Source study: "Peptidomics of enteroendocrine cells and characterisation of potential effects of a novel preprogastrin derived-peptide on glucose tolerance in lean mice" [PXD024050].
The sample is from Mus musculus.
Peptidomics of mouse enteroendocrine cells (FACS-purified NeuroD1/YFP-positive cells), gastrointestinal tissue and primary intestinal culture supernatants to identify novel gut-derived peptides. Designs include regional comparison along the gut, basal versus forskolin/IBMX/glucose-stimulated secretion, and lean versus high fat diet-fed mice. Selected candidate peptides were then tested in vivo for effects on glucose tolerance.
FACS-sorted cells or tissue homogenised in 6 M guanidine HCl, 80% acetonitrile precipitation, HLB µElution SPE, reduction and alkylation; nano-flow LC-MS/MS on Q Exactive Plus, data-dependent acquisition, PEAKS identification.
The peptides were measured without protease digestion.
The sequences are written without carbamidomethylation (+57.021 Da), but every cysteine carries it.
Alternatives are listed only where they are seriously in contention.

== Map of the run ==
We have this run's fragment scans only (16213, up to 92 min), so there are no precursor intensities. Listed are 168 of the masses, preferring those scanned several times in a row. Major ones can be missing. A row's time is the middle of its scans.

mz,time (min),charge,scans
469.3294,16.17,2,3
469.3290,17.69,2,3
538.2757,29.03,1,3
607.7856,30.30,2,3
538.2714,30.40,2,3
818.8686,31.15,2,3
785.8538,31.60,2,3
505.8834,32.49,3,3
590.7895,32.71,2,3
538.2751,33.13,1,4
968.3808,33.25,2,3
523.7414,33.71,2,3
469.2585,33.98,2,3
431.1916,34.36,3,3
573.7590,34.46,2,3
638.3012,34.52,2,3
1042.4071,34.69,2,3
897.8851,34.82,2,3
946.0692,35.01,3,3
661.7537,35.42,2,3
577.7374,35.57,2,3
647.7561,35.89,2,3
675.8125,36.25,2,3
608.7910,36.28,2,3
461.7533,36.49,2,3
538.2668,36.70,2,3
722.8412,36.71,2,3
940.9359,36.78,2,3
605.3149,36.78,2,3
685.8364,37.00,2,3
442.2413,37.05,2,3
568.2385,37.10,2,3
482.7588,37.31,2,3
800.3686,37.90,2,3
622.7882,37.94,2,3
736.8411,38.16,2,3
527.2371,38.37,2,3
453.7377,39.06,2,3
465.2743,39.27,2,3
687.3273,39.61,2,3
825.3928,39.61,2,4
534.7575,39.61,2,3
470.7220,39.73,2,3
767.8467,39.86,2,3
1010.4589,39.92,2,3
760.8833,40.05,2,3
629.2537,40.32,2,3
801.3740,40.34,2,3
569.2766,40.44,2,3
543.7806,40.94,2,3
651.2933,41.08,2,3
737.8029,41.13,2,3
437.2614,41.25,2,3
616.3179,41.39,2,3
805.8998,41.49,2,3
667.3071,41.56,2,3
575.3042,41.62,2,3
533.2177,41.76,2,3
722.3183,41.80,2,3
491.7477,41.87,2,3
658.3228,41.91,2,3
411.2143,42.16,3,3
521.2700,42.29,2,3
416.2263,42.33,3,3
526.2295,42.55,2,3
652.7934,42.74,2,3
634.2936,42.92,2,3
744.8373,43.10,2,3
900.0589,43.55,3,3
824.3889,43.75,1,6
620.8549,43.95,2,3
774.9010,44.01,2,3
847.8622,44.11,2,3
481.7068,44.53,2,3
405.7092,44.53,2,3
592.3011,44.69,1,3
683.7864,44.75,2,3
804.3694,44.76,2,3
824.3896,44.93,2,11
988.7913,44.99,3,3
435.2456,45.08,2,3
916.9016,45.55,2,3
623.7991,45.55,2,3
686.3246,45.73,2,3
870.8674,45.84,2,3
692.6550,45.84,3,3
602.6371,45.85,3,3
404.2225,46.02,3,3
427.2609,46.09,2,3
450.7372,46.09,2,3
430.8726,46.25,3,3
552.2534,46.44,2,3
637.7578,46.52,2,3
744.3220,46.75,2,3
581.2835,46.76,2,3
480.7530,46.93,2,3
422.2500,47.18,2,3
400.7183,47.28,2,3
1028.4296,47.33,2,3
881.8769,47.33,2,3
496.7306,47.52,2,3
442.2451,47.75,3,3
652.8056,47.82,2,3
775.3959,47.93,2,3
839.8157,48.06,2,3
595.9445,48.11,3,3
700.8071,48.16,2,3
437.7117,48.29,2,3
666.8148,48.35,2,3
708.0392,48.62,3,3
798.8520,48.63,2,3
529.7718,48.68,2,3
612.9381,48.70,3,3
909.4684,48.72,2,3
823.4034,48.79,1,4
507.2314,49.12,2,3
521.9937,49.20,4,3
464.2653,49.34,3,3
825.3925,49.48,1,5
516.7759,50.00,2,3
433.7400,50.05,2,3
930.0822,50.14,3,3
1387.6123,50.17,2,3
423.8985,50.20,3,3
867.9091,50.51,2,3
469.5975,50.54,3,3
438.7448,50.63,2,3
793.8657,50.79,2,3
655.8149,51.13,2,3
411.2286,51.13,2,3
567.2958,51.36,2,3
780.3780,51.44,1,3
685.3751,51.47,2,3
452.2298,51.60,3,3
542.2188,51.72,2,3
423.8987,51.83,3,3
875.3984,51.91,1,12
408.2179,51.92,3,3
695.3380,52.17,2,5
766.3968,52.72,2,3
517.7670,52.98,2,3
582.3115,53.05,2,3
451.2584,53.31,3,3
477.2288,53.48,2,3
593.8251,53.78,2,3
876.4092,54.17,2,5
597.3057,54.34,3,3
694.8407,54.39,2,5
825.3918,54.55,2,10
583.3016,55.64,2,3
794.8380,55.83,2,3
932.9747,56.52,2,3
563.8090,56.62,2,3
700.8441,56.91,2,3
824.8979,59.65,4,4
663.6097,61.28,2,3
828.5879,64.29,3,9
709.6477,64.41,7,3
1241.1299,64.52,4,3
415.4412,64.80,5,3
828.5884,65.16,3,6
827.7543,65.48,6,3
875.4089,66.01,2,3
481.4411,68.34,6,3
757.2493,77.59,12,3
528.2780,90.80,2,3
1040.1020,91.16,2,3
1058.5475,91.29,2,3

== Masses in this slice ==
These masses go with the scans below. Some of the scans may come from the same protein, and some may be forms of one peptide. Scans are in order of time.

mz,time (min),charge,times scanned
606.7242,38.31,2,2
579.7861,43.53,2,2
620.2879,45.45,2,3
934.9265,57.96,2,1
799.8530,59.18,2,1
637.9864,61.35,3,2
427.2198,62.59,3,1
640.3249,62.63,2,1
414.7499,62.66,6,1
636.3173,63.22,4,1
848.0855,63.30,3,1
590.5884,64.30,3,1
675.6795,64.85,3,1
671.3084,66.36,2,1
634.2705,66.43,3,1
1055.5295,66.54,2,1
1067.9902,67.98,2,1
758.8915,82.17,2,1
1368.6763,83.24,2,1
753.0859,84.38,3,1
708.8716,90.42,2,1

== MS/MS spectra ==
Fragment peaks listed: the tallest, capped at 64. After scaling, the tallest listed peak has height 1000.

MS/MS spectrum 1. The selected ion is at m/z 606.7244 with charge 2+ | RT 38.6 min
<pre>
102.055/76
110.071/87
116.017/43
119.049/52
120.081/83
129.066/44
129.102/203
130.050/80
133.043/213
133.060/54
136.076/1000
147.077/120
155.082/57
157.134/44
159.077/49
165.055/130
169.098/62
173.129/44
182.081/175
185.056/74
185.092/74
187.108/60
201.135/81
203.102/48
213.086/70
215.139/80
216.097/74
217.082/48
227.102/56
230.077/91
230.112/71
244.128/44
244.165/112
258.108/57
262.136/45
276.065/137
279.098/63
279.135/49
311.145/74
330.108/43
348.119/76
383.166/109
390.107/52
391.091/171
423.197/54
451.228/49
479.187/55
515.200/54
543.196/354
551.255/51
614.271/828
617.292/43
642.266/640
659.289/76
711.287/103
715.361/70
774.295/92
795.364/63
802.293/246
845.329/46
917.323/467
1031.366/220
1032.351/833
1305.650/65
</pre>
Peak identities: 182.081 (y(1) +Y), 383.166 (b(3) +(-17.03)-QRD), 543.196 (b(4) +C), 642.266 (b(5) +V), 802.293 (b(6) +C), 917.323 (b(7) +D), 1031.366 (b(8) +N), 279.098 (y(2)-17), 515.200 (a(4)), 614.271 (a(5)), 390.107 (internal CDN), 133.043 (Imm-C(cam)), 136.076 (Imm-Y)
Sequence: (-17.03)-QRDCVCDNY
Probability correct: 95%
Source protein: Epithelial cell adhesion molecule (Epcam, Q99JW5)

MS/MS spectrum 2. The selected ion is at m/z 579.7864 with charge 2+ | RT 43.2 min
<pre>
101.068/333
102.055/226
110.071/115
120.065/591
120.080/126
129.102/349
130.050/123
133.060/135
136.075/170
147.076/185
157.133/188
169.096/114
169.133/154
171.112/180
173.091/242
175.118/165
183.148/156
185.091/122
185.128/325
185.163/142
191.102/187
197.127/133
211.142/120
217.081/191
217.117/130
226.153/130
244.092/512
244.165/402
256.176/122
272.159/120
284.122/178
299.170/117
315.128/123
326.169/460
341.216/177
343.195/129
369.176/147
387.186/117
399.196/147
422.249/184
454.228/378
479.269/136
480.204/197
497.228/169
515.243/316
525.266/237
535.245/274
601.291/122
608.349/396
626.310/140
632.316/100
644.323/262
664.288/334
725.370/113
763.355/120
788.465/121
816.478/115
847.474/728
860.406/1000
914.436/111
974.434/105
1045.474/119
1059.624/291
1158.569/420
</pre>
Peak identities: 120.065 (y(1) +T), 191.102 (y(2) +A), 644.323 (y(6)), 1045.474 (y(10)), 171.112 (b(2) +LG), 272.159 (b(3) +T), 387.186 (b(4) +D), 515.243 (b(5) +Q), 102.055 (y(1)-18), 173.091 (y(2)-18), 626.310 (y(6)-18), 369.176 (b(4)-18), 497.228 (b(5)-18), 244.165 (a(3)), 315.128 (internal DQA), 326.169 (internal PLD), 454.228 (internal DQPL), 525.266 (internal PLDQA)
Sequence: LGTDQPLDQAT
Probability correct: 99%
Source protein: Calponin-1 (Cnn1, Q08091)

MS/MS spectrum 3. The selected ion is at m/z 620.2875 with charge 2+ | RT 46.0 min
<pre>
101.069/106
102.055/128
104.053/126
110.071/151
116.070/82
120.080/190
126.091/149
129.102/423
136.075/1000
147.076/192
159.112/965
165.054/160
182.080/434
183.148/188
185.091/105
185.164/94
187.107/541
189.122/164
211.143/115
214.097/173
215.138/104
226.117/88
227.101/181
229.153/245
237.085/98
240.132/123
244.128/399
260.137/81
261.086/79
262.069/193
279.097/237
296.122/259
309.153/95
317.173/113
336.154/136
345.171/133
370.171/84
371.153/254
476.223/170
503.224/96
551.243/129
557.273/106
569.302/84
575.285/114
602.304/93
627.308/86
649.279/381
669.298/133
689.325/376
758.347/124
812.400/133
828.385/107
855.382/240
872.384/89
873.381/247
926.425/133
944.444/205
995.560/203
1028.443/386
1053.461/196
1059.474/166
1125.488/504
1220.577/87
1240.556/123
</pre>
Peak identities: 182.080 (y(1) +Y), 296.122 (y(2) +N), 551.243 (y(5) +PSA), 1053.461 (y(9)), 187.107 (b(2) +SV), 575.285 (b(5) +MKE), 689.325 (b(6) +N), 944.444 (b(9) +PSA), 279.097 (y(2)-17), 557.273 (b(5)-18), 159.112 (a(2)), 370.171 (internal NPSA), 503.224 (internal MKEN), 102.055 (Imm-E), 104.053 (Imm-M), 136.075 (Imm-Y)
Sequence: SVMKENPSANY
Probability correct: 99%
Source protein: Sulfotransferase 1 family member D1 (Sult1d1, Q3UZZ6)

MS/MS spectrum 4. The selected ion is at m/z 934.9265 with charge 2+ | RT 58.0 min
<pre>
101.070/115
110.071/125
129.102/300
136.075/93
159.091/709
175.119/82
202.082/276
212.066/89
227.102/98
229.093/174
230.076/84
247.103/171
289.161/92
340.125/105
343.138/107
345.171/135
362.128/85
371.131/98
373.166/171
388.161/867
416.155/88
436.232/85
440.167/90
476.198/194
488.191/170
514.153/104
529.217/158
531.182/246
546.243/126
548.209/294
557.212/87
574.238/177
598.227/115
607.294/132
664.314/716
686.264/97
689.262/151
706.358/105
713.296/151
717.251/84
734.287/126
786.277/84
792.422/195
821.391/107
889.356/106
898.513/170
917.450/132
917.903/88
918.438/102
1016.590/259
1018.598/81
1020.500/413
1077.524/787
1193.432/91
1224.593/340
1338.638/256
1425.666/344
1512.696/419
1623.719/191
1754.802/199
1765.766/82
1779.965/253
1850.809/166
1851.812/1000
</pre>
Peak identities: 175.119 (y(1) +R), 289.161 (y(3) +GG), 436.232 (y(4) +F), 607.294 (y(6) +GN), 664.314 (y(7) +G), 1020.500 (y(10) +PMK), 1077.524 (y(11) +G), 1224.593 (y(12) +F), 1338.638 (y(13) +N), 1425.666 (y(14) +S), 1512.696 (y(15) +S), 1754.802 (y(17) +NQ), 229.093 (b(2) +NN), 1623.719 (y(16)-17), 212.066 (b(2)-17), 340.125 (b(3)-17), 101.070 (Imm-Q)
Sequence: NNQSSNFGPMKGGNFGGR
Probability correct: 99%
Source protein: Heterogeneous nuclear ribonucleoprotein A1 (Hnrnpa1, P49312)

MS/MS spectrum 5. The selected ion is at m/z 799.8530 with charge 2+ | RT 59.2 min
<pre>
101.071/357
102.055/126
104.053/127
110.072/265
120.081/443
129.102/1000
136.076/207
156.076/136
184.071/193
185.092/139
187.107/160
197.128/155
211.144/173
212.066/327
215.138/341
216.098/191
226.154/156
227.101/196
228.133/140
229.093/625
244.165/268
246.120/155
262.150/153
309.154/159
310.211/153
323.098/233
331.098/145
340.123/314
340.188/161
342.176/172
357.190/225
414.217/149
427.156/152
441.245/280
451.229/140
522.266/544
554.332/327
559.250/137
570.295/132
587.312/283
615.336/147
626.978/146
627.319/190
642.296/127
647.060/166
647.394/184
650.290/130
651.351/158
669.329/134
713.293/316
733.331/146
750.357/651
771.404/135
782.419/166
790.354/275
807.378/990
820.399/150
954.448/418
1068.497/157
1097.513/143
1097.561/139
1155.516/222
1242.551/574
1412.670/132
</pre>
Relative to scan 4, the neutral mass is about 270.15 Da lighter. Shared peaks include scan 4's b(2). Moved by the same mass: that scan's y(10) to 750.357 (y(7) here), y(11) to 807.378 (y(8) here), y(12) to 954.448 (y(9) here), y(13) to 1068.497 (y(10) here), y(14) to 1155.516 (y(11) here).
Peak identities: 522.266 (y(5)), 750.357 (y(7) +PM), 807.378 (y(8) +G), 954.448 (y(9) +F), 1068.497 (y(10) +N), 1155.516 (y(11) +S), 1242.551 (y(12) +S), 229.093 (b(2) +NN), 733.331 (y(7)-17), 790.354 (y(8)-17), 212.066 (b(2)-17), 340.123 (b(3)-17), 427.156 (b(4)-17), 414.217 (internal GPMK), 101.071 (Imm-Q), 104.053 (Imm-M), 120.081 (Imm-F)
Sequence: NNQSSNFGPMKGGNF
Probability correct: 99%
Source protein: Heterogeneous nuclear ribonucleoprotein A1 (Hnrnpa1, P49312)

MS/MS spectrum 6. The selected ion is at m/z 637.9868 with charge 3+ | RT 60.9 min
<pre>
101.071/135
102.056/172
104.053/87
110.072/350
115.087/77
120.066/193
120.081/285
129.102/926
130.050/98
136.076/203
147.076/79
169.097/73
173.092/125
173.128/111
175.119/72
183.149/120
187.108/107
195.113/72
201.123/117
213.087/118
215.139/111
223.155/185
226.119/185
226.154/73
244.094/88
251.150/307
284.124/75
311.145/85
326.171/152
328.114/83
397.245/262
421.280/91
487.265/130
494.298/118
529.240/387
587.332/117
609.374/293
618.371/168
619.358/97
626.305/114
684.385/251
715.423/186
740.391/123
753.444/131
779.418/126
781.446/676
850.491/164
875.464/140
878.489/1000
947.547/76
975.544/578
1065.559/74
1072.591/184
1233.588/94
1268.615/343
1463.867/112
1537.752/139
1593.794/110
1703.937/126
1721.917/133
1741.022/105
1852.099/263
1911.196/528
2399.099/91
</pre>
Peak identities: 120.066 (y(1) +T), 251.150 (b(2) +HL), 529.240 (b(4) +YD), 1268.615 (b(11)), 1593.794 (b(14) +PLD), 102.056 (y(1)-18), 173.092 (y(2)-18), 223.155 (a(2)), 326.171 (internal PLD), 101.071 (Imm-Q), 110.072 (Imm-H), 136.076 (Imm-Y)
Sequence: HLYDPKLGTDQPLDQAT
Probability correct: 90%
Source protein: Calponin-1 (Cnn1, Q08091)

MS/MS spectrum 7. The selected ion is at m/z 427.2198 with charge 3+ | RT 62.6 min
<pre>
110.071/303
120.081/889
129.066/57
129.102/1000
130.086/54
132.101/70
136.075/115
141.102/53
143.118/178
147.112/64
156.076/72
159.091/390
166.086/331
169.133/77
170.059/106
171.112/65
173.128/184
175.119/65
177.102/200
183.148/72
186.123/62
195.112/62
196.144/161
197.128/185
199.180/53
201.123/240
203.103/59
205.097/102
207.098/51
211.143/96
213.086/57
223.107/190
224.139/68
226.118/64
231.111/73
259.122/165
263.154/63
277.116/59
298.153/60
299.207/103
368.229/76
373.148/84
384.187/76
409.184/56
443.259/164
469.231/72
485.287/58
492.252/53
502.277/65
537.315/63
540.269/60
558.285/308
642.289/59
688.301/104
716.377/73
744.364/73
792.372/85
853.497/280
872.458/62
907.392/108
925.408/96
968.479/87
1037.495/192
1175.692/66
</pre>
Peak identities: 166.086 (y(1) +F), 186.123 (b(2) +KG), 299.207 (b(3) +I), 443.259 (b(5) +SG), 558.285 (b(6) +D), 744.364 (b(7) +W), 872.458 (b(8) +K), 277.116 (y(2)-17), 141.102 (b(3)-18^2), 368.229 (b(4)-18), 120.081 (Imm-F), 159.091 (Imm-W)
Sequence: KGISGDWKNQF
Probability correct: 99%
Source protein: Sulfotransferase 1 family member D1 (Sult1d1, Q3UZZ6)

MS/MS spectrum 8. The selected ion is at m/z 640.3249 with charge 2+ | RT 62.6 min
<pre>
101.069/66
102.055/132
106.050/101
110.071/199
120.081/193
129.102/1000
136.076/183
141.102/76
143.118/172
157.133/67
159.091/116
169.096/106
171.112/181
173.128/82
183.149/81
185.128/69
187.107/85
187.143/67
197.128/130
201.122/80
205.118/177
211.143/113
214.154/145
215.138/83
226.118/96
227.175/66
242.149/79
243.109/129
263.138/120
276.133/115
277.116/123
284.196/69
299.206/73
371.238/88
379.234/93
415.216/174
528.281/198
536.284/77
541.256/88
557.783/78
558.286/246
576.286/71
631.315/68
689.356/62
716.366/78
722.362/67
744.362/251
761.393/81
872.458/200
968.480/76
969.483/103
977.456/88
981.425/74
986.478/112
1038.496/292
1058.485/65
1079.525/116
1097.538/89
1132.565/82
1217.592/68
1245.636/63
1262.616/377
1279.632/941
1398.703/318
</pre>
The same neutral mass as scan 7, in a different charge state and at about the same time. The peaks in common include that scan's b(3), b(6), b(7) and b(8).
Peak identities: 536.284 (y(4)), 722.362 (y(5) +W), 981.425 (y(8) +SGD), 576.286 (y(10)^2 +GI), 299.206 (b(3) +KGI), 558.286 (b(6) +SGD), 744.362 (b(7) +W), 872.458 (b(8) +K), 557.783 (b(10)^2 +NQ), 276.133 (y(2)-18), 277.116 (y(2)-17), 169.096 (b(2)-17), 541.256 (b(6)-17), 968.480 (b(9)-18), 969.483 (b(9)-17), 1097.538 (b(10)-17), 716.366 (a(7)), 631.315 (parent-18^2), 1279.632 (parent), 120.081 (Imm-F), 159.091 (Imm-W)
Sequence: KGISGDWKNQF
Probability correct: 99%
Source protein: Sulfotransferase 1 family member D1 (Sult1d1, Q3UZZ6)

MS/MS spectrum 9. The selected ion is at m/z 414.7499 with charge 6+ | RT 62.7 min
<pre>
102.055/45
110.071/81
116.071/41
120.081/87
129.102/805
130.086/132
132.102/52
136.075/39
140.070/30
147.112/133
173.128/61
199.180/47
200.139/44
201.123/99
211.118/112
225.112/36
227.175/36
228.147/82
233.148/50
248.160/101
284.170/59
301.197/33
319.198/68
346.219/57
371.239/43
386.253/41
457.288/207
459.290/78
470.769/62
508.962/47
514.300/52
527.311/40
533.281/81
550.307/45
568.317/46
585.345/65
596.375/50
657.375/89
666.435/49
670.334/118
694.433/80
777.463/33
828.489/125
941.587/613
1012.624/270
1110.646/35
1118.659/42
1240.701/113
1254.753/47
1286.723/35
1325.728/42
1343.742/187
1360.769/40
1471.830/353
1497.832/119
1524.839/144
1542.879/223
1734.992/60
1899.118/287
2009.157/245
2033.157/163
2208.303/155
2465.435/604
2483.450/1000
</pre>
Peak identities: 147.112 (y(1) +K), 248.160 (y(2) +T), 319.198 (y(3) +A), 941.587 (y(8)), 1012.624 (y(9) +A), 1254.753 (y(12) +GGK), 1899.118 (y(18)), 228.147 (b(2) +AR), 457.288 (b(4) +TK), 585.345 (b(5) +Q), 1286.723 (b(12)), 1343.742 (b(13) +G), 1471.830 (b(14) +K), 1542.879 (b(15) +A), 1118.659 (b(21)^2), 129.102 (y(1)-18), 130.086 (y(1)-17), 116.071 (y(2)-17^2), 777.463 (y(15)-17^2), 2009.157 (y(19)-18), 211.118 (b(2)-17), 568.317 (b(5)-17), 284.170 (b(5)-18^2), 1110.646 (b(10)-18), 1325.728 (b(13)-18), 301.197 (a(3)), 828.489 (parent^3), 2483.450 (parent), 200.139 (internal KA), 386.253 (internal RTK), 694.433 (internal PRKQLA)
Sequence: ARTKQTARKSTGGKAPRKQLATK
Probability correct: 99%
Source protein: Histone H3.3 (H3-3a, P84244) (or a close relative)

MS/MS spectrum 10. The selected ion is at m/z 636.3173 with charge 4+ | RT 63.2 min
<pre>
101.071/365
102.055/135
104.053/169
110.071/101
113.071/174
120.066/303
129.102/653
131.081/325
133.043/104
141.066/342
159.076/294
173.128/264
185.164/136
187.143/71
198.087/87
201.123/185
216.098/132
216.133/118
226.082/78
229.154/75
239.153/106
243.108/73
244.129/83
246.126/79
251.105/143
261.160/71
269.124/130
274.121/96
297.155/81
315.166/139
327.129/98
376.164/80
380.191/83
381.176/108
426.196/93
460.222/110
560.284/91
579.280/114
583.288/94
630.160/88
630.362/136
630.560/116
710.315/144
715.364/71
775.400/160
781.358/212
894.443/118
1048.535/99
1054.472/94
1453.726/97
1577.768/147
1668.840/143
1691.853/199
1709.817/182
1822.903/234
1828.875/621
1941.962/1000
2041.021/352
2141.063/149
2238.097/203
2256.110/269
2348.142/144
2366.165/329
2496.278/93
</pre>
Peak identities: 120.066 (y(1) +T), 251.105 (y(2) +M), 579.280 (y(5) +KAE), 710.315 (y(6) +M), 781.358 (y(7) +A), 894.443 (y(8) +L), 1054.472 (y(9) +C), 1453.726 (y(13)), 1668.840 (y(15) +SK), 1828.875 (y(16) +C), 1941.962 (y(17) +I), 2041.021 (y(18) +V), 2256.110 (y(20) +NT), 159.076 (b(2) +GT), 102.055 (y(1)-18), 2238.097 (y(20)-18), 2366.165 (y(21)-18), 141.066 (b(2)-18), 269.124 (b(3)-18), 583.288 (b(6)-18), 131.081 (a(2)), 173.128 (internal TV-28), 198.087 (internal NT-18), 201.123 (internal TV), 216.098 (internal NT), 216.133 (internal SK), 243.108 (internal QN), 246.126 (internal IC-28), 274.121 (internal IC), 297.155 (internal NTV-18), 315.166 (internal NTV), 376.164 (internal CSK), 460.222 (internal VICS), 101.071 (Imm-Q), 104.053 (Imm-M), 133.043 (Imm-C(cam))
Sequence: GTQNTVICSKLASKCLAMKAEMT
Probability correct: 99%
Source protein: Epithelial cell adhesion molecule (Epcam, Q99JW5)

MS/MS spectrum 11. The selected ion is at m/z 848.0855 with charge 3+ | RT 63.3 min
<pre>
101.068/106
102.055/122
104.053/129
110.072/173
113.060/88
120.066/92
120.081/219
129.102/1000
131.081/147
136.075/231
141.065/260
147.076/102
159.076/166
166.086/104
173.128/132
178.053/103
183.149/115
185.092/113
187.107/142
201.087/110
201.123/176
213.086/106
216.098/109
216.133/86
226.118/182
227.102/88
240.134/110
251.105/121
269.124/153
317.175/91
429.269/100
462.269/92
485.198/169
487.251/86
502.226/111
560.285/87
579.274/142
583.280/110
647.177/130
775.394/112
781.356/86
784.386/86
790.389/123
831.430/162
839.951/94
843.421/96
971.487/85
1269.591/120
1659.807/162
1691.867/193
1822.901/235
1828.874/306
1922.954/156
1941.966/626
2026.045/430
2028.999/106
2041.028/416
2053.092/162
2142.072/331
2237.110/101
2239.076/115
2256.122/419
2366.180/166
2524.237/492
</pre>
The same neutral mass as scan 10, in a different charge state and at about the same time. The peaks in common include that scan's y(1), y(2), y(5), y(7), y(16), y(17), y(18) and y(20).
Peak identities: 120.066 (y(1) +T), 251.105 (y(2) +M), 579.274 (y(5) +KAE), 781.356 (y(7) +AM), 1269.591 (y(11)), 1828.874 (y(16)), 1941.966 (y(17) +I), 971.487 (y(17)^2), 2041.028 (y(18) +V), 2142.072 (y(19) +T), 2256.122 (y(20) +N), 159.076 (b(2) +GT), 502.226 (b(5) +QNT), 102.055 (y(1)-18), 2239.076 (y(20)-17), 2366.180 (y(21)-18), 141.065 (b(2)-18), 269.124 (b(3)-18), 485.198 (b(5)-17), 583.280 (b(6)-18), 131.081 (a(2)), 104.053 (Imm-M)
Sequence: GTQNTVICSKLASKCLAMKAEMT
Probability correct: 99%
Source protein: Epithelial cell adhesion molecule (Epcam, Q99JW5)

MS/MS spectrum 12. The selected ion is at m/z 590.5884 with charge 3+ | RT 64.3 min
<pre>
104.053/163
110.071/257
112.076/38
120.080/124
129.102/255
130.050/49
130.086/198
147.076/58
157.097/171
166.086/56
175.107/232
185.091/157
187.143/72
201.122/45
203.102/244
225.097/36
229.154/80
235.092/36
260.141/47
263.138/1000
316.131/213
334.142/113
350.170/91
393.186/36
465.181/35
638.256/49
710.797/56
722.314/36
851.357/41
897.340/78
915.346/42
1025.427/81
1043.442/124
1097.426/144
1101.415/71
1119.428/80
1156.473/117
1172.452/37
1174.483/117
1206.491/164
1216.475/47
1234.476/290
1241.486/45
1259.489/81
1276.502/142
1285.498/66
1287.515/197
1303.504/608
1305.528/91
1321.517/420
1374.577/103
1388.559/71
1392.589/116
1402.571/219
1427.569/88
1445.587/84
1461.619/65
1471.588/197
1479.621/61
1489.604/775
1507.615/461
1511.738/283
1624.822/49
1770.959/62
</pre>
Peak identities: 166.086 (y(1) +F), 263.138 (y(2) +P), 350.170 (y(3) +S), 203.102 (b(2) +TT), 334.142 (b(3) +M), 465.181 (b(4) +M), 722.314 (b(6) +KE), 851.357 (b(7) +E), 1097.426 (b(9) +MD), 1234.476 (b(10) +H), 1321.517 (b(11) +S), 710.797 (b(12)^2 +V), 1507.615 (b(13) +S), 185.091 (b(2)-18), 316.131 (b(3)-18), 1216.475 (b(10)-18), 1303.504 (b(11)-18), 1402.571 (b(12)-18), 1489.604 (b(13)-18), 175.107 (a(2)), 1206.491 (a(10)), 1479.621 (a(13)), 225.097 (internal HS), 260.141 (internal MK), 104.053 (Imm-M), 110.071 (Imm-H), 120.080 (Imm-F)
Sequence: TTMMKEEMDHSVSPF
Probability correct: 99%
Source protein: Sulfotransferase 1 family member D1 (Sult1d1, Q3UZZ6)

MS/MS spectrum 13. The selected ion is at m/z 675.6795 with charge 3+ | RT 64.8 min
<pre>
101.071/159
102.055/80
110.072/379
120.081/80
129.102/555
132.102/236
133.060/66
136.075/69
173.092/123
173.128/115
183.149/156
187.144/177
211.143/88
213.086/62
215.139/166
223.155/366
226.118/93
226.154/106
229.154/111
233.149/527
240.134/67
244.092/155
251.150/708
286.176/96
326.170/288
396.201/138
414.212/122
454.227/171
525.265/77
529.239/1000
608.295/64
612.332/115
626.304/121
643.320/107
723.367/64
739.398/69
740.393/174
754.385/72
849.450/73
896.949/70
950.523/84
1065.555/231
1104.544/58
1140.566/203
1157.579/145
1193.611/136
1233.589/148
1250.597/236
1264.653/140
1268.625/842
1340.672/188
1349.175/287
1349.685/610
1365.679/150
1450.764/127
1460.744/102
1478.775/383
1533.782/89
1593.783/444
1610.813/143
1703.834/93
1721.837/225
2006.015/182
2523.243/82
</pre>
Compared with scan 6, this peptide measures about 113.08 Da heavier. Recurring here: scan 6's b(2), b(4), b(11) and b(14). Shifted by that mass: that scan's y(1) to 233.149 (y(2) here).
Peak identities: 132.102 (y(1) +I), 233.149 (y(2) +T), 251.150 (b(2) +HL), 414.212 (b(3) +Y), 529.239 (b(4) +D), 754.385 (b(6) +PK), 1140.566 (b(10)), 1268.625 (b(11) +Q), 1365.679 (b(12) +P), 1593.783 (b(14) +LD), 1721.837 (b(15) +Q), 896.949 (b(16)^2 +A), 215.139 (y(2)-18), 286.176 (y(3)-18), 739.398 (y(7)-18), 396.201 (b(3)-18), 1460.744 (b(13)-18), 1703.834 (b(15)-18), 223.155 (a(2)), 173.092 (internal AT), 183.149 (internal PL-28), 211.143 (internal PL), 213.086 (internal DP), 226.118 (internal QP), 226.154 (internal PK), 244.092 (internal DQ), 326.170 (internal PLD), 454.227 (internal DQPL), 525.265 (internal PLDQA), 612.332 (internal PKLGTD), 101.071 (Imm-Q), 110.072 (Imm-H), 136.075 (Imm-Y)
Sequence: HLYDPKLGTDQPLDQATI
Probability correct: 99%
Source protein: Calponin-1 (Cnn1, Q08091)

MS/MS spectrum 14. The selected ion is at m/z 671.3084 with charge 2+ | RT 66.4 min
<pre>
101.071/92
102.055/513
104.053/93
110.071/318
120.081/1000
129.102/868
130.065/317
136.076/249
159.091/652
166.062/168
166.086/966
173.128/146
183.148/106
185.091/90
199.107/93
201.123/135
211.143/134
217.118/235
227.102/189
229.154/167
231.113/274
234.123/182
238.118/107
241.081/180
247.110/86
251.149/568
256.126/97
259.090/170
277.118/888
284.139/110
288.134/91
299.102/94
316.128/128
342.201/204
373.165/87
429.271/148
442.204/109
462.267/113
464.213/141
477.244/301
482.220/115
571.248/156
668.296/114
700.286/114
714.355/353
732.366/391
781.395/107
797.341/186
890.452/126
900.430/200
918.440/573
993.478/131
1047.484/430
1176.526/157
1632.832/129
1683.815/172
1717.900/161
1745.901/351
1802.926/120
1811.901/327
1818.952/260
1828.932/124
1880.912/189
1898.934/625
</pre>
Peak identities: 166.086 (y(1) +F), 251.149 (b(2) +IH), 477.244 (b(4) +PE), 732.366 (b(7) +PGT), 918.440 (b(8) +W), 1047.484 (b(9) +E), 1176.526 (b(10) +E), 277.118 (y(2)-18), 714.355 (b(7)-18), 900.430 (b(8)-18), 890.452 (a(8)), 199.107 (internal PE-28), 227.102 (internal PE), 238.118 (internal PGT-18), 241.081 (internal EE-18), 256.126 (internal PGT), 259.090 (internal EE), 288.134 (internal TW), 316.128 (internal WE), 442.204 (internal PGTW), 482.220 (internal PEPGT), 571.248 (internal PGTWE), 102.055 (Imm-E), 110.071 (Imm-H), 120.081 (Imm-F), 159.091 (Imm-W)
Sequence: IHPEPGTWEEF
Probability correct: 98%
Source protein: Sulfotransferase 1 family member D1 (Sult1d1, Q3UZZ6)

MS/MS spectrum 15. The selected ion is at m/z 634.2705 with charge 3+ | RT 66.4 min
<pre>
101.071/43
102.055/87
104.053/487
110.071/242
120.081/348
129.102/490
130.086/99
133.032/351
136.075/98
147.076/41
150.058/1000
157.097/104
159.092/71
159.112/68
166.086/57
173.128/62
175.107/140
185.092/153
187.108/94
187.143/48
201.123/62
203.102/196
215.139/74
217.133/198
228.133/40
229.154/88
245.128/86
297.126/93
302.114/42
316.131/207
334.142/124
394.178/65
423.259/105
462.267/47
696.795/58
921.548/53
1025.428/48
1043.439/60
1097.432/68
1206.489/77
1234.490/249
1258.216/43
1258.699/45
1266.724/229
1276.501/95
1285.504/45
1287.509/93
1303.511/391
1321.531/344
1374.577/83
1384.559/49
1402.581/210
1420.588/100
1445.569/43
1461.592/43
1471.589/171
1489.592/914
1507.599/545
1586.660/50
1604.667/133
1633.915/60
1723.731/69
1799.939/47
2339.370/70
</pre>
Against scan 12, the neutral mass is about 131.05 Da heavier. Recurring here: that scan's b(2), b(3), b(9), b(10), b(11) and b(13). Moved by the same mass: that scan's y(1) to 297.126 (y(2) here), y(2) to 394.178 (y(3) here).
Peak identities: 150.058 (y(1) +M), 297.126 (y(2) +F), 394.178 (y(3) +P), 203.102 (b(2) +TT), 334.142 (b(3) +M), 1097.432 (b(9)), 1234.490 (b(10) +H), 1321.531 (b(11) +S), 1420.588 (b(12) +V), 1507.599 (b(13) +S), 1604.667 (b(14) +P), 185.092 (b(2)-18), 316.131 (b(3)-18), 1303.511 (b(11)-18), 1402.581 (b(12)-18), 1489.592 (b(13)-18), 1586.660 (b(14)-18), 175.107 (a(2)), 1206.489 (a(10)), 159.112 (internal SV-28), 187.108 (internal SV), 217.133 (internal PF-28), 245.128 (internal PF), 102.055 (Imm-E), 104.053 (Imm-M), 110.071 (Imm-H), 120.081 (Imm-F)
Sequence: TTMMKEEMDHSVSPFM
Probability correct: 99%
Source protein: Sulfotransferase 1 family member D1 (Sult1d1, Q3UZZ6)

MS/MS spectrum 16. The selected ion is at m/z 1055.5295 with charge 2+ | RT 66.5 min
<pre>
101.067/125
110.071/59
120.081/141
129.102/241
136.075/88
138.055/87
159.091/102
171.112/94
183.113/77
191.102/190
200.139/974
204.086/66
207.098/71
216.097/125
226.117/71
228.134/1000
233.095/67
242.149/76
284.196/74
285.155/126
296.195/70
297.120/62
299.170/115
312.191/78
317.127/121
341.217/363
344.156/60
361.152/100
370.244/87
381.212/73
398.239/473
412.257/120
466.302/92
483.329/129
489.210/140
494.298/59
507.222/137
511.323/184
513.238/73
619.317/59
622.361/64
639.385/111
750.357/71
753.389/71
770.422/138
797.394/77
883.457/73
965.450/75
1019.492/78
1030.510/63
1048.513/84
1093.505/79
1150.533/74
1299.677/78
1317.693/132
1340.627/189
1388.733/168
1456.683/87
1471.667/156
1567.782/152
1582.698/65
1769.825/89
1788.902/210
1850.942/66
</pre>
Peak identities: 191.102 (y(2) +TA), 507.222 (y(5) +QGM), 1340.627 (y(13)), 1471.667 (y(14) +M), 1769.825 (y(17) +GLQ), 228.134 (b(2) +NI), 341.217 (b(3) +I), 398.239 (b(4) +G), 511.323 (b(5) +L), 639.385 (b(6) +Q), 770.422 (b(7) +M), 1317.693 (b(12)), 1388.733 (b(13) +A), 1788.902 (b(17)), 361.152 (y(4)-18), 489.210 (y(5)-18), 1582.698 (y(15)-17), 381.212 (b(4)-17), 494.298 (b(5)-17), 622.361 (b(6)-17), 753.389 (b(7)-17), 1299.677 (b(12)-18), 200.139 (a(2)), 370.244 (a(4)), 483.329 (a(5)), 171.112 (internal IG), 216.097 (internal TN), 233.095 (internal MT), 242.149 (internal LQ), 284.196 (internal IIG), 299.170 (internal GLQ), 317.127 (internal QMG), 344.156 (internal SQQ), 412.257 (internal IGLQ), 120.081 (Imm-F)
Sequence: NIIGLQMGTNKFASQQGMTA
Probability correct: 99%
Source protein: Calponin-1 (Cnn1, Q08091)

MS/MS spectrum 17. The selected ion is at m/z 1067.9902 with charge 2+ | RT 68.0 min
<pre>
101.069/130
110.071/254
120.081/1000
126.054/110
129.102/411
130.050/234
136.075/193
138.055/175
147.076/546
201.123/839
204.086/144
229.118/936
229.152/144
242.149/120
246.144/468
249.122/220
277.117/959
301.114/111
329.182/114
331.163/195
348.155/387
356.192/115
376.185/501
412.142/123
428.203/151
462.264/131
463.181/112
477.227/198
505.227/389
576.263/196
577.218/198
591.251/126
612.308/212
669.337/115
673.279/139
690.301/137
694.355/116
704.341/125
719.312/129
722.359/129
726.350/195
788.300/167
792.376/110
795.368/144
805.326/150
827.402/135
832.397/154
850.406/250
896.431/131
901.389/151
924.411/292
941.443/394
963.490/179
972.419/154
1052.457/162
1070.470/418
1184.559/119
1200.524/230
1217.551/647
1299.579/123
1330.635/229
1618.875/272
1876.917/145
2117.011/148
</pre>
Peak identities: 147.076 (y(1) +Q), 246.144 (y(2) +V), 612.308 (y(5) +HTQ), 726.350 (y(6) +N), 827.402 (y(7) +T), 941.443 (y(8) +N), 1217.551 (y(10) +FE), 1330.635 (y(11) +L), 229.118 (b(2) +DI), 376.185 (b(3) +F), 505.227 (b(4) +E), 576.263 (b(5) +A), 690.301 (b(6) +N), 130.050 (y(1)-17), 356.192 (y(3)-18), 924.411 (y(8)-17), 1200.524 (y(10)-17), 673.279 (b(6)-17), 788.300 (b(7)-17), 901.389 (b(8)-17), 201.123 (a(2)), 249.122 (internal FE-28), 277.117 (internal FE), 301.114 (internal AND), 329.182 (internal TQV), 348.155 (internal FEA), 101.069 (Imm-Q), 110.071 (Imm-H), 120.081 (Imm-F)
Sequence: DIFEANDLFENTNHTQVQ
Probability correct: 99%
Source protein: Calponin-1 (Cnn1, Q08091)

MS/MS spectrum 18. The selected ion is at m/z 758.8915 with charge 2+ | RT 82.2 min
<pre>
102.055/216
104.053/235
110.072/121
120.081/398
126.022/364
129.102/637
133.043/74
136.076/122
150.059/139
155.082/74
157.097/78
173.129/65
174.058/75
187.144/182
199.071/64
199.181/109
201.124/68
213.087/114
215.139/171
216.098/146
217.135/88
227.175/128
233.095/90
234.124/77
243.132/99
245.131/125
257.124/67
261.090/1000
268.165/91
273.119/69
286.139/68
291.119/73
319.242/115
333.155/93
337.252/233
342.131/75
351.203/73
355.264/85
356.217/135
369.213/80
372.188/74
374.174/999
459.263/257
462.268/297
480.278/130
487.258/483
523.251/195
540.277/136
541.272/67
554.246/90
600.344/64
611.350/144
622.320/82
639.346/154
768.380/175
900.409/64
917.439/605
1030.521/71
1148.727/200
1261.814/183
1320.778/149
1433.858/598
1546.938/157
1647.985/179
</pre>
Peak identities: 150.059 (y(1) +M), 917.439 (y(9)), 1030.521 (y(10) +I), 261.090 (b(2) +ME), 374.174 (b(3) +L), 487.258 (b(4) +I), 600.344 (b(5) +I), 900.409 (y(9)-17), 233.095 (a(2)), 459.263 (a(4)), 268.165 (internal IPG), 273.119 (internal TNG), 286.139 (internal GVE), 356.217 (internal ELI), 369.213 (internal PGIT), 372.188 (internal TNGV), 540.277 (internal PGITNG), 102.055 (Imm-E), 104.053 (Imm-M)
Sequence: MELIIPGITNGVEM
Probability correct: 90%
Source protein: Sulfotransferase 1 family member D1 (Sult1d1, Q3UZZ6)

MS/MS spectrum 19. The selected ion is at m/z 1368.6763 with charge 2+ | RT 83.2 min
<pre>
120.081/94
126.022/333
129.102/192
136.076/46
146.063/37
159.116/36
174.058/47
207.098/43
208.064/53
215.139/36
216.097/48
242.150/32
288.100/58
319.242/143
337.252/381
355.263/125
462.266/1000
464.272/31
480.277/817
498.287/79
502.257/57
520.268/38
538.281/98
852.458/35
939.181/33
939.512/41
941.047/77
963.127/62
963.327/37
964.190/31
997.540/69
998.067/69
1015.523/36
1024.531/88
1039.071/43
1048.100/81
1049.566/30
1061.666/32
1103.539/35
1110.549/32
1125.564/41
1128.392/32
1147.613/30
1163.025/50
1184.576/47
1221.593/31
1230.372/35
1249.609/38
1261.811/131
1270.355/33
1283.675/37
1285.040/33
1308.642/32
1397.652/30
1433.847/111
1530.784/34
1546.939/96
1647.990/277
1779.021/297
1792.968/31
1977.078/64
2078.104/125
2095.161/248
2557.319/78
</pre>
Peak identities: none made
Sequence: unidentified

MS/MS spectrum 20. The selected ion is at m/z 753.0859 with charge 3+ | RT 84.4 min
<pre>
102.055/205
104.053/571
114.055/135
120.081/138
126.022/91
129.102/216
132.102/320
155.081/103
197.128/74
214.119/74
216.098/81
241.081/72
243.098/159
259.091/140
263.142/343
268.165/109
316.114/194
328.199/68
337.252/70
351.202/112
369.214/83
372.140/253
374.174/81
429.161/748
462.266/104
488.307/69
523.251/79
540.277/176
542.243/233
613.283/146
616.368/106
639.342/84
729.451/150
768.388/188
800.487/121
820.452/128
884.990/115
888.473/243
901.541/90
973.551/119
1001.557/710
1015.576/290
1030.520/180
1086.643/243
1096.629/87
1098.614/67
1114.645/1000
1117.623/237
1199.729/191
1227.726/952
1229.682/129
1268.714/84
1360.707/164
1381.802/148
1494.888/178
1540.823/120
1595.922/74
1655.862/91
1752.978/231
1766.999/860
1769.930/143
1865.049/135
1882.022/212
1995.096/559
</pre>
Relative to scan 18, this peptide measures about 740.47 Da heavier. Moved by the same mass: that scan's b(2) to 1001.557 (b(8) here), b(3) to 1114.645 (b(9) here), b(4) to 1227.726 (b(10) here).
Peak identities: 132.102 (y(1) +L), 263.142 (y(2) +M), 1030.520 (y(10)), 888.473 (b(7)), 1001.557 (b(8) +L), 1114.645 (b(9) +I), 1227.726 (b(10) +I), 1381.802 (b(12) +PG), 1494.888 (b(13) +I), 1595.922 (b(14) +T), 1766.999 (b(16) +NG), 1995.096 (b(18) +VE), 374.174 (y(3)-18), 1096.629 (b(9)-18), 1086.643 (a(9)), 1199.729 (a(10)), 155.081 (internal PG), 197.128 (internal VP), 216.098 (internal TN), 268.165 (internal IPG), 369.214 (internal PGIT), 540.277 (internal PGITNG), 102.055 (Imm-E), 104.053 (Imm-M), 120.081 (Imm-F)
Sequence: KRVPFMELIIPGITNGVEML
Probability correct: 99%
Source protein: Sulfotransferase 1 family member D1 (Sult1d1, Q3UZZ6)

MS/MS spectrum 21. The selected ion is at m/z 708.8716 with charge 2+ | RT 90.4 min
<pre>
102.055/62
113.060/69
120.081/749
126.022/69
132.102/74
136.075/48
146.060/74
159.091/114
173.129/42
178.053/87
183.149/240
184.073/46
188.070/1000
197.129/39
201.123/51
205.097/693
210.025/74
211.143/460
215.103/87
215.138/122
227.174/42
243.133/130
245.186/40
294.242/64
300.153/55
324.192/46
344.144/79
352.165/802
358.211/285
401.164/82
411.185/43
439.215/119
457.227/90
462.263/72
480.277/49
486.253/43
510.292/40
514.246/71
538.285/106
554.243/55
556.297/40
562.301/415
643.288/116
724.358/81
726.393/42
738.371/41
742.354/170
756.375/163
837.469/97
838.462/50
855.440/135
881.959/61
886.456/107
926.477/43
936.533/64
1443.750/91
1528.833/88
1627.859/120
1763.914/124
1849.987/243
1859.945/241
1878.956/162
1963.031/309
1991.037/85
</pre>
Peak identities: 205.097 (y(1) +W), 352.165 (y(2) +F), 562.301 (y(4) +PL), 243.133 (b(2) +EL), 457.227 (b(4) +VD), 556.297 (b(5) +V), 742.354 (b(7) +EG), 855.440 (b(8) +I), 324.192 (b(3)-18), 439.215 (b(4)-18), 538.285 (b(5)-18), 102.055 (a(1)), 215.138 (a(2)), 183.149 (internal IP-28), 211.143 (internal IP), 215.103 (internal VD), 300.153 (internal EGI), 344.144 (internal DVE), 358.211 (internal PLF), 401.164 (internal DVEG), 120.081 (Imm-F), 159.091 (Imm-W)
Sequence: ELVDVEGIPLFW
Probability correct: 99%
Source protein: Sulfotransferase 1 family member D1 (Sult1d1, Q3UZZ6)

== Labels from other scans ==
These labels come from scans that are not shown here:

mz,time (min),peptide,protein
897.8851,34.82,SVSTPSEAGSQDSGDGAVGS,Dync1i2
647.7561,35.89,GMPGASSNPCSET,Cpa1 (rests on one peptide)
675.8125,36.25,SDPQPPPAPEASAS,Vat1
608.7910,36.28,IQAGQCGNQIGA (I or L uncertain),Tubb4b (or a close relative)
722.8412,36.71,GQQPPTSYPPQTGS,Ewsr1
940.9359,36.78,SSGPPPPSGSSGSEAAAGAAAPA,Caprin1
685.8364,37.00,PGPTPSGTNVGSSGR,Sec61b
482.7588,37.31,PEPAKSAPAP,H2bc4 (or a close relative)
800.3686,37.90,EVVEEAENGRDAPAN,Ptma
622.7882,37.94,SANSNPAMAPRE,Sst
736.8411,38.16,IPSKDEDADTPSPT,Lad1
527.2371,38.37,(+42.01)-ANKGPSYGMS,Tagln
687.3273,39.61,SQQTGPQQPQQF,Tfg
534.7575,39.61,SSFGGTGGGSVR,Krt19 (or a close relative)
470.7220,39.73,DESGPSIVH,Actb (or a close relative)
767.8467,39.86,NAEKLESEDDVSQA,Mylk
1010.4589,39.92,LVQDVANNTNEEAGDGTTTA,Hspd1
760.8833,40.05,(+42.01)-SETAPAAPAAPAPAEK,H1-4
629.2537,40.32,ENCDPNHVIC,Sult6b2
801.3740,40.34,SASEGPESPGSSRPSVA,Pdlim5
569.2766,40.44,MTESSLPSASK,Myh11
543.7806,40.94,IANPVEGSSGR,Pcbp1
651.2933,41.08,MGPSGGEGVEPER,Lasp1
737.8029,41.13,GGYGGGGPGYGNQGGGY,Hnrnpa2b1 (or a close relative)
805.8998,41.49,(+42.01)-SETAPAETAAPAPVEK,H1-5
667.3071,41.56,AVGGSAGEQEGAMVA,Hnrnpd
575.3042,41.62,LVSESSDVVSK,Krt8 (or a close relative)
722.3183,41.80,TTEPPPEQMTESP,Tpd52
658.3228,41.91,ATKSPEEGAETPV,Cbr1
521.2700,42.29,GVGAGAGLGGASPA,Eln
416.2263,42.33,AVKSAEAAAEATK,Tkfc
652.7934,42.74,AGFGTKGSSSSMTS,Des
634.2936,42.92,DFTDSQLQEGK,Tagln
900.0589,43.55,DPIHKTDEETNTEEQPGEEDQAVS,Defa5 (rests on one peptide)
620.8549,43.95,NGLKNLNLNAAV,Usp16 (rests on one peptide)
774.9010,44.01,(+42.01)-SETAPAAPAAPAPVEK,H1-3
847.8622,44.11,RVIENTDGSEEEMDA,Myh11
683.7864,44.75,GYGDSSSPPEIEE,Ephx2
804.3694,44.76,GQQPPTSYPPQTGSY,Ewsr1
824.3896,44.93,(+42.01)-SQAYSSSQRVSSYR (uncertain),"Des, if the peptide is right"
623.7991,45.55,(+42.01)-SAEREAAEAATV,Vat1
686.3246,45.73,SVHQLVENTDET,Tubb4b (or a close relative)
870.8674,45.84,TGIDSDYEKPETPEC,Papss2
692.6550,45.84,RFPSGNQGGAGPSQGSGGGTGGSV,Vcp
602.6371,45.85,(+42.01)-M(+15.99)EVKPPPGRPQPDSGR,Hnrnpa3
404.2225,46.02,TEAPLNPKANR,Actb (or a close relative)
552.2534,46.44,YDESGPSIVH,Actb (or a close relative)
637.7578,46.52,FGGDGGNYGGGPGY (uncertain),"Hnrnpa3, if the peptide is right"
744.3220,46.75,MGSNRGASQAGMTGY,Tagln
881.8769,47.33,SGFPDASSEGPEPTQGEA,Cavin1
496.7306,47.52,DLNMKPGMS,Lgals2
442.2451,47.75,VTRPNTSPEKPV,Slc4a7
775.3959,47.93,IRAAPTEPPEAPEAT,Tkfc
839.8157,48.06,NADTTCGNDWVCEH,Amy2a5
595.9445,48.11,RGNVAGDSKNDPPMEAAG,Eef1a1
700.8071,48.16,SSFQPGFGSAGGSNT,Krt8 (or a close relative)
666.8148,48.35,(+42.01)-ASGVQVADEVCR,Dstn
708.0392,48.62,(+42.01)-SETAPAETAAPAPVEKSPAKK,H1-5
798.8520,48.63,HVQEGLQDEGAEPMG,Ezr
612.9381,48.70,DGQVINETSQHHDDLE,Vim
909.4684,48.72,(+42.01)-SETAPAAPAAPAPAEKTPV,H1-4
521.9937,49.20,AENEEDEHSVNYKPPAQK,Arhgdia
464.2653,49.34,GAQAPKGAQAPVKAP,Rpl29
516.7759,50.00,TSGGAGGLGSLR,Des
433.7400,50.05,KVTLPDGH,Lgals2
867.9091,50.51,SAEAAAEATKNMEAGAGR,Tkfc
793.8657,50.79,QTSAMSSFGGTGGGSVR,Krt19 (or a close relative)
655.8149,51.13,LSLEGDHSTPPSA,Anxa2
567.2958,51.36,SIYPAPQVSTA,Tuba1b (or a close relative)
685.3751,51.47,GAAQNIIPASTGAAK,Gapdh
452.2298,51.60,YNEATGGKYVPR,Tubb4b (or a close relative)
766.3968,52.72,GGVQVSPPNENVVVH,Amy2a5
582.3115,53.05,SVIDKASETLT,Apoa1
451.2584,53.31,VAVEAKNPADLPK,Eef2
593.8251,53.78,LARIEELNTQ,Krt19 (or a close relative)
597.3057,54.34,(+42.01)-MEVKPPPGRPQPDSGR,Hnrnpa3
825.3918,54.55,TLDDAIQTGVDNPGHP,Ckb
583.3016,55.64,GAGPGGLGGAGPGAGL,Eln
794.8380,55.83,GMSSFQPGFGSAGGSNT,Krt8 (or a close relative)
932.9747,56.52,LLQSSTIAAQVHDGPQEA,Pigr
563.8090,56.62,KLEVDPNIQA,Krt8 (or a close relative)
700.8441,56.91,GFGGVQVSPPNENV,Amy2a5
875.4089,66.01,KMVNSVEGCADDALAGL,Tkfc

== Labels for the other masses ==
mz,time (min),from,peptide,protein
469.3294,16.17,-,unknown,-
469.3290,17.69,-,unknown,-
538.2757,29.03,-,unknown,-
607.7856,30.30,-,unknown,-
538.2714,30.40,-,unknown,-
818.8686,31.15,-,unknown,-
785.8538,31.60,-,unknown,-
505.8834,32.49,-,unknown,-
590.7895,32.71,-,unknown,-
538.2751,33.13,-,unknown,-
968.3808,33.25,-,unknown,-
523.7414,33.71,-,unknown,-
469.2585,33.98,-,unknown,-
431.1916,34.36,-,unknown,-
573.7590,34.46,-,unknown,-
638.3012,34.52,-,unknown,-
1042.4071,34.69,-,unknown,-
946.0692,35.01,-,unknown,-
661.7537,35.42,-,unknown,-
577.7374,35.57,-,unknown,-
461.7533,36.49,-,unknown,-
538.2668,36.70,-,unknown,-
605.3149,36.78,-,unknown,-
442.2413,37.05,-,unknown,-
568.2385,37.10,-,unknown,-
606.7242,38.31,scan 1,(-17.03)-QRDCVCDNY,Epcam
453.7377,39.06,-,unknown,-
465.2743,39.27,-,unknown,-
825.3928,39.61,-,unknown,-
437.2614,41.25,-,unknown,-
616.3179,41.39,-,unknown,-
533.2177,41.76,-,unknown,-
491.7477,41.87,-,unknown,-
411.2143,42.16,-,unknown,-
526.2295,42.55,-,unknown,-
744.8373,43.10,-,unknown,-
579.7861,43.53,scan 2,LGTDQPLDQAT,Cnn1
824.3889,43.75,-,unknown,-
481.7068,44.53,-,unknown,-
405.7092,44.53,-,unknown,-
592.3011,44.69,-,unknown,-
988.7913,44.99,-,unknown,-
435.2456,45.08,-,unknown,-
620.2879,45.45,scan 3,SVMKENPSANY,Sult1d1
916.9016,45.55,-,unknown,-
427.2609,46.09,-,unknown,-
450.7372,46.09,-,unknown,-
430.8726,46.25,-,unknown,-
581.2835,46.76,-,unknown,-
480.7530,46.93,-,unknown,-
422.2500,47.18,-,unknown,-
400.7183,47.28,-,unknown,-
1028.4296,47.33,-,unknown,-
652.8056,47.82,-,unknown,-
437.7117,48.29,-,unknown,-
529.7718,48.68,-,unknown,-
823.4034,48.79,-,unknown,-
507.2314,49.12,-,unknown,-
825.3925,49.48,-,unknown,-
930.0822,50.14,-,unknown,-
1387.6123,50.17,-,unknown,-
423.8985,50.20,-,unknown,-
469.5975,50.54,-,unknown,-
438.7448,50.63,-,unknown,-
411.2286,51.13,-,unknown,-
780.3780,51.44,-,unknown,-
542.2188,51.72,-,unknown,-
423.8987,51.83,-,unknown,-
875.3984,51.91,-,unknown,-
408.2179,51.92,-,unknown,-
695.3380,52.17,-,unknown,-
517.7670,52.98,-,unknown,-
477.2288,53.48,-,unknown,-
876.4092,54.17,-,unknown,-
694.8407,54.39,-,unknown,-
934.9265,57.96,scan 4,NNQSSNFGPMKGGNFGGR,Hnrnpa1
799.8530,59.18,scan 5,NNQSSNFGPMKGGNF,Hnrnpa1
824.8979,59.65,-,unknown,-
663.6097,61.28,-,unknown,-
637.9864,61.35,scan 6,HLYDPKLGTDQPLDQAT,Cnn1
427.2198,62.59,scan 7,KGISGDWKNQF,Sult1d1
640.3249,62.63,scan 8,KGISGDWKNQF,Sult1d1
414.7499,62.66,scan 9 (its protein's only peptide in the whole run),ARTKQTARKSTGGKAPRKQLATK,H3-3a (or a close relative) (rests on one peptide)
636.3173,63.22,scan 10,GTQNTVICSKLASKCLAMKAEMT,Epcam
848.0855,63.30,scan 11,GTQNTVICSKLASKCLAMKAEMT,Epcam
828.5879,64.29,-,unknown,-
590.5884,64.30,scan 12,TTMMKEEMDHSVSPF,Sult1d1
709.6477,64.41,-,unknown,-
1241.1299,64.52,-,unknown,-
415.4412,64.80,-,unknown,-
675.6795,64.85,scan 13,HLYDPKLGTDQPLDQATI,Cnn1
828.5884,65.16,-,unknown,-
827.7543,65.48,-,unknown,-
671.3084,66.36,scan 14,IHPEPGTWEEF,Sult1d1
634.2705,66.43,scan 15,TTMMKEEMDHSVSPFM,Sult1d1
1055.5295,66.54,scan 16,NIIGLQMGTNKFASQQGMTA,Cnn1
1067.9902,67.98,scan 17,DIFEANDLFENTNHTQVQ,Cnn1
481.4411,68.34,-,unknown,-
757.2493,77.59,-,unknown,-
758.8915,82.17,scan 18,MELIIPGITNGVEM,Sult1d1
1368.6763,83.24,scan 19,unknown,-
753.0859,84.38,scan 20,KRVPFMELIIPGITNGVEML,Sult1d1
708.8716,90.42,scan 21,ELVDVEGIPLFW,Sult1d1
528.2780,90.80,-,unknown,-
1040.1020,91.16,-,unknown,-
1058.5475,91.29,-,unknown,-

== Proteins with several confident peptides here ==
- Scans 1, 10 and 11: 2 peptides of Epithelial cell adhesion molecule (Epcam, Q99JW5). These scans cover residues 24-32 and 52-74 of its 315 residues.
- Scans 2, 6, 13, 16 and 17: 5 peptides of Calponin-1 (Cnn1, Q08091). These scans cover residues 104-121, 162-181 and 187-204 of its 297 residues.
- Scans 3, 7, 8, 12, 14, 15, 18, 20 and 21: 8 peptides of Sulfotransferase 1 family member D1 (Sult1d1, Q3UZZ6). These scans cover residues 11-22, 77-96, 148-158, 230-256 and 258-268 of its 295 residues.
- Scans 4 and 5: 2 peptides of Heterogeneous nuclear ribonucleoprotein A1 (Hnrnpa1, P49312). These scans cover residues 267-284 of its 320 residues.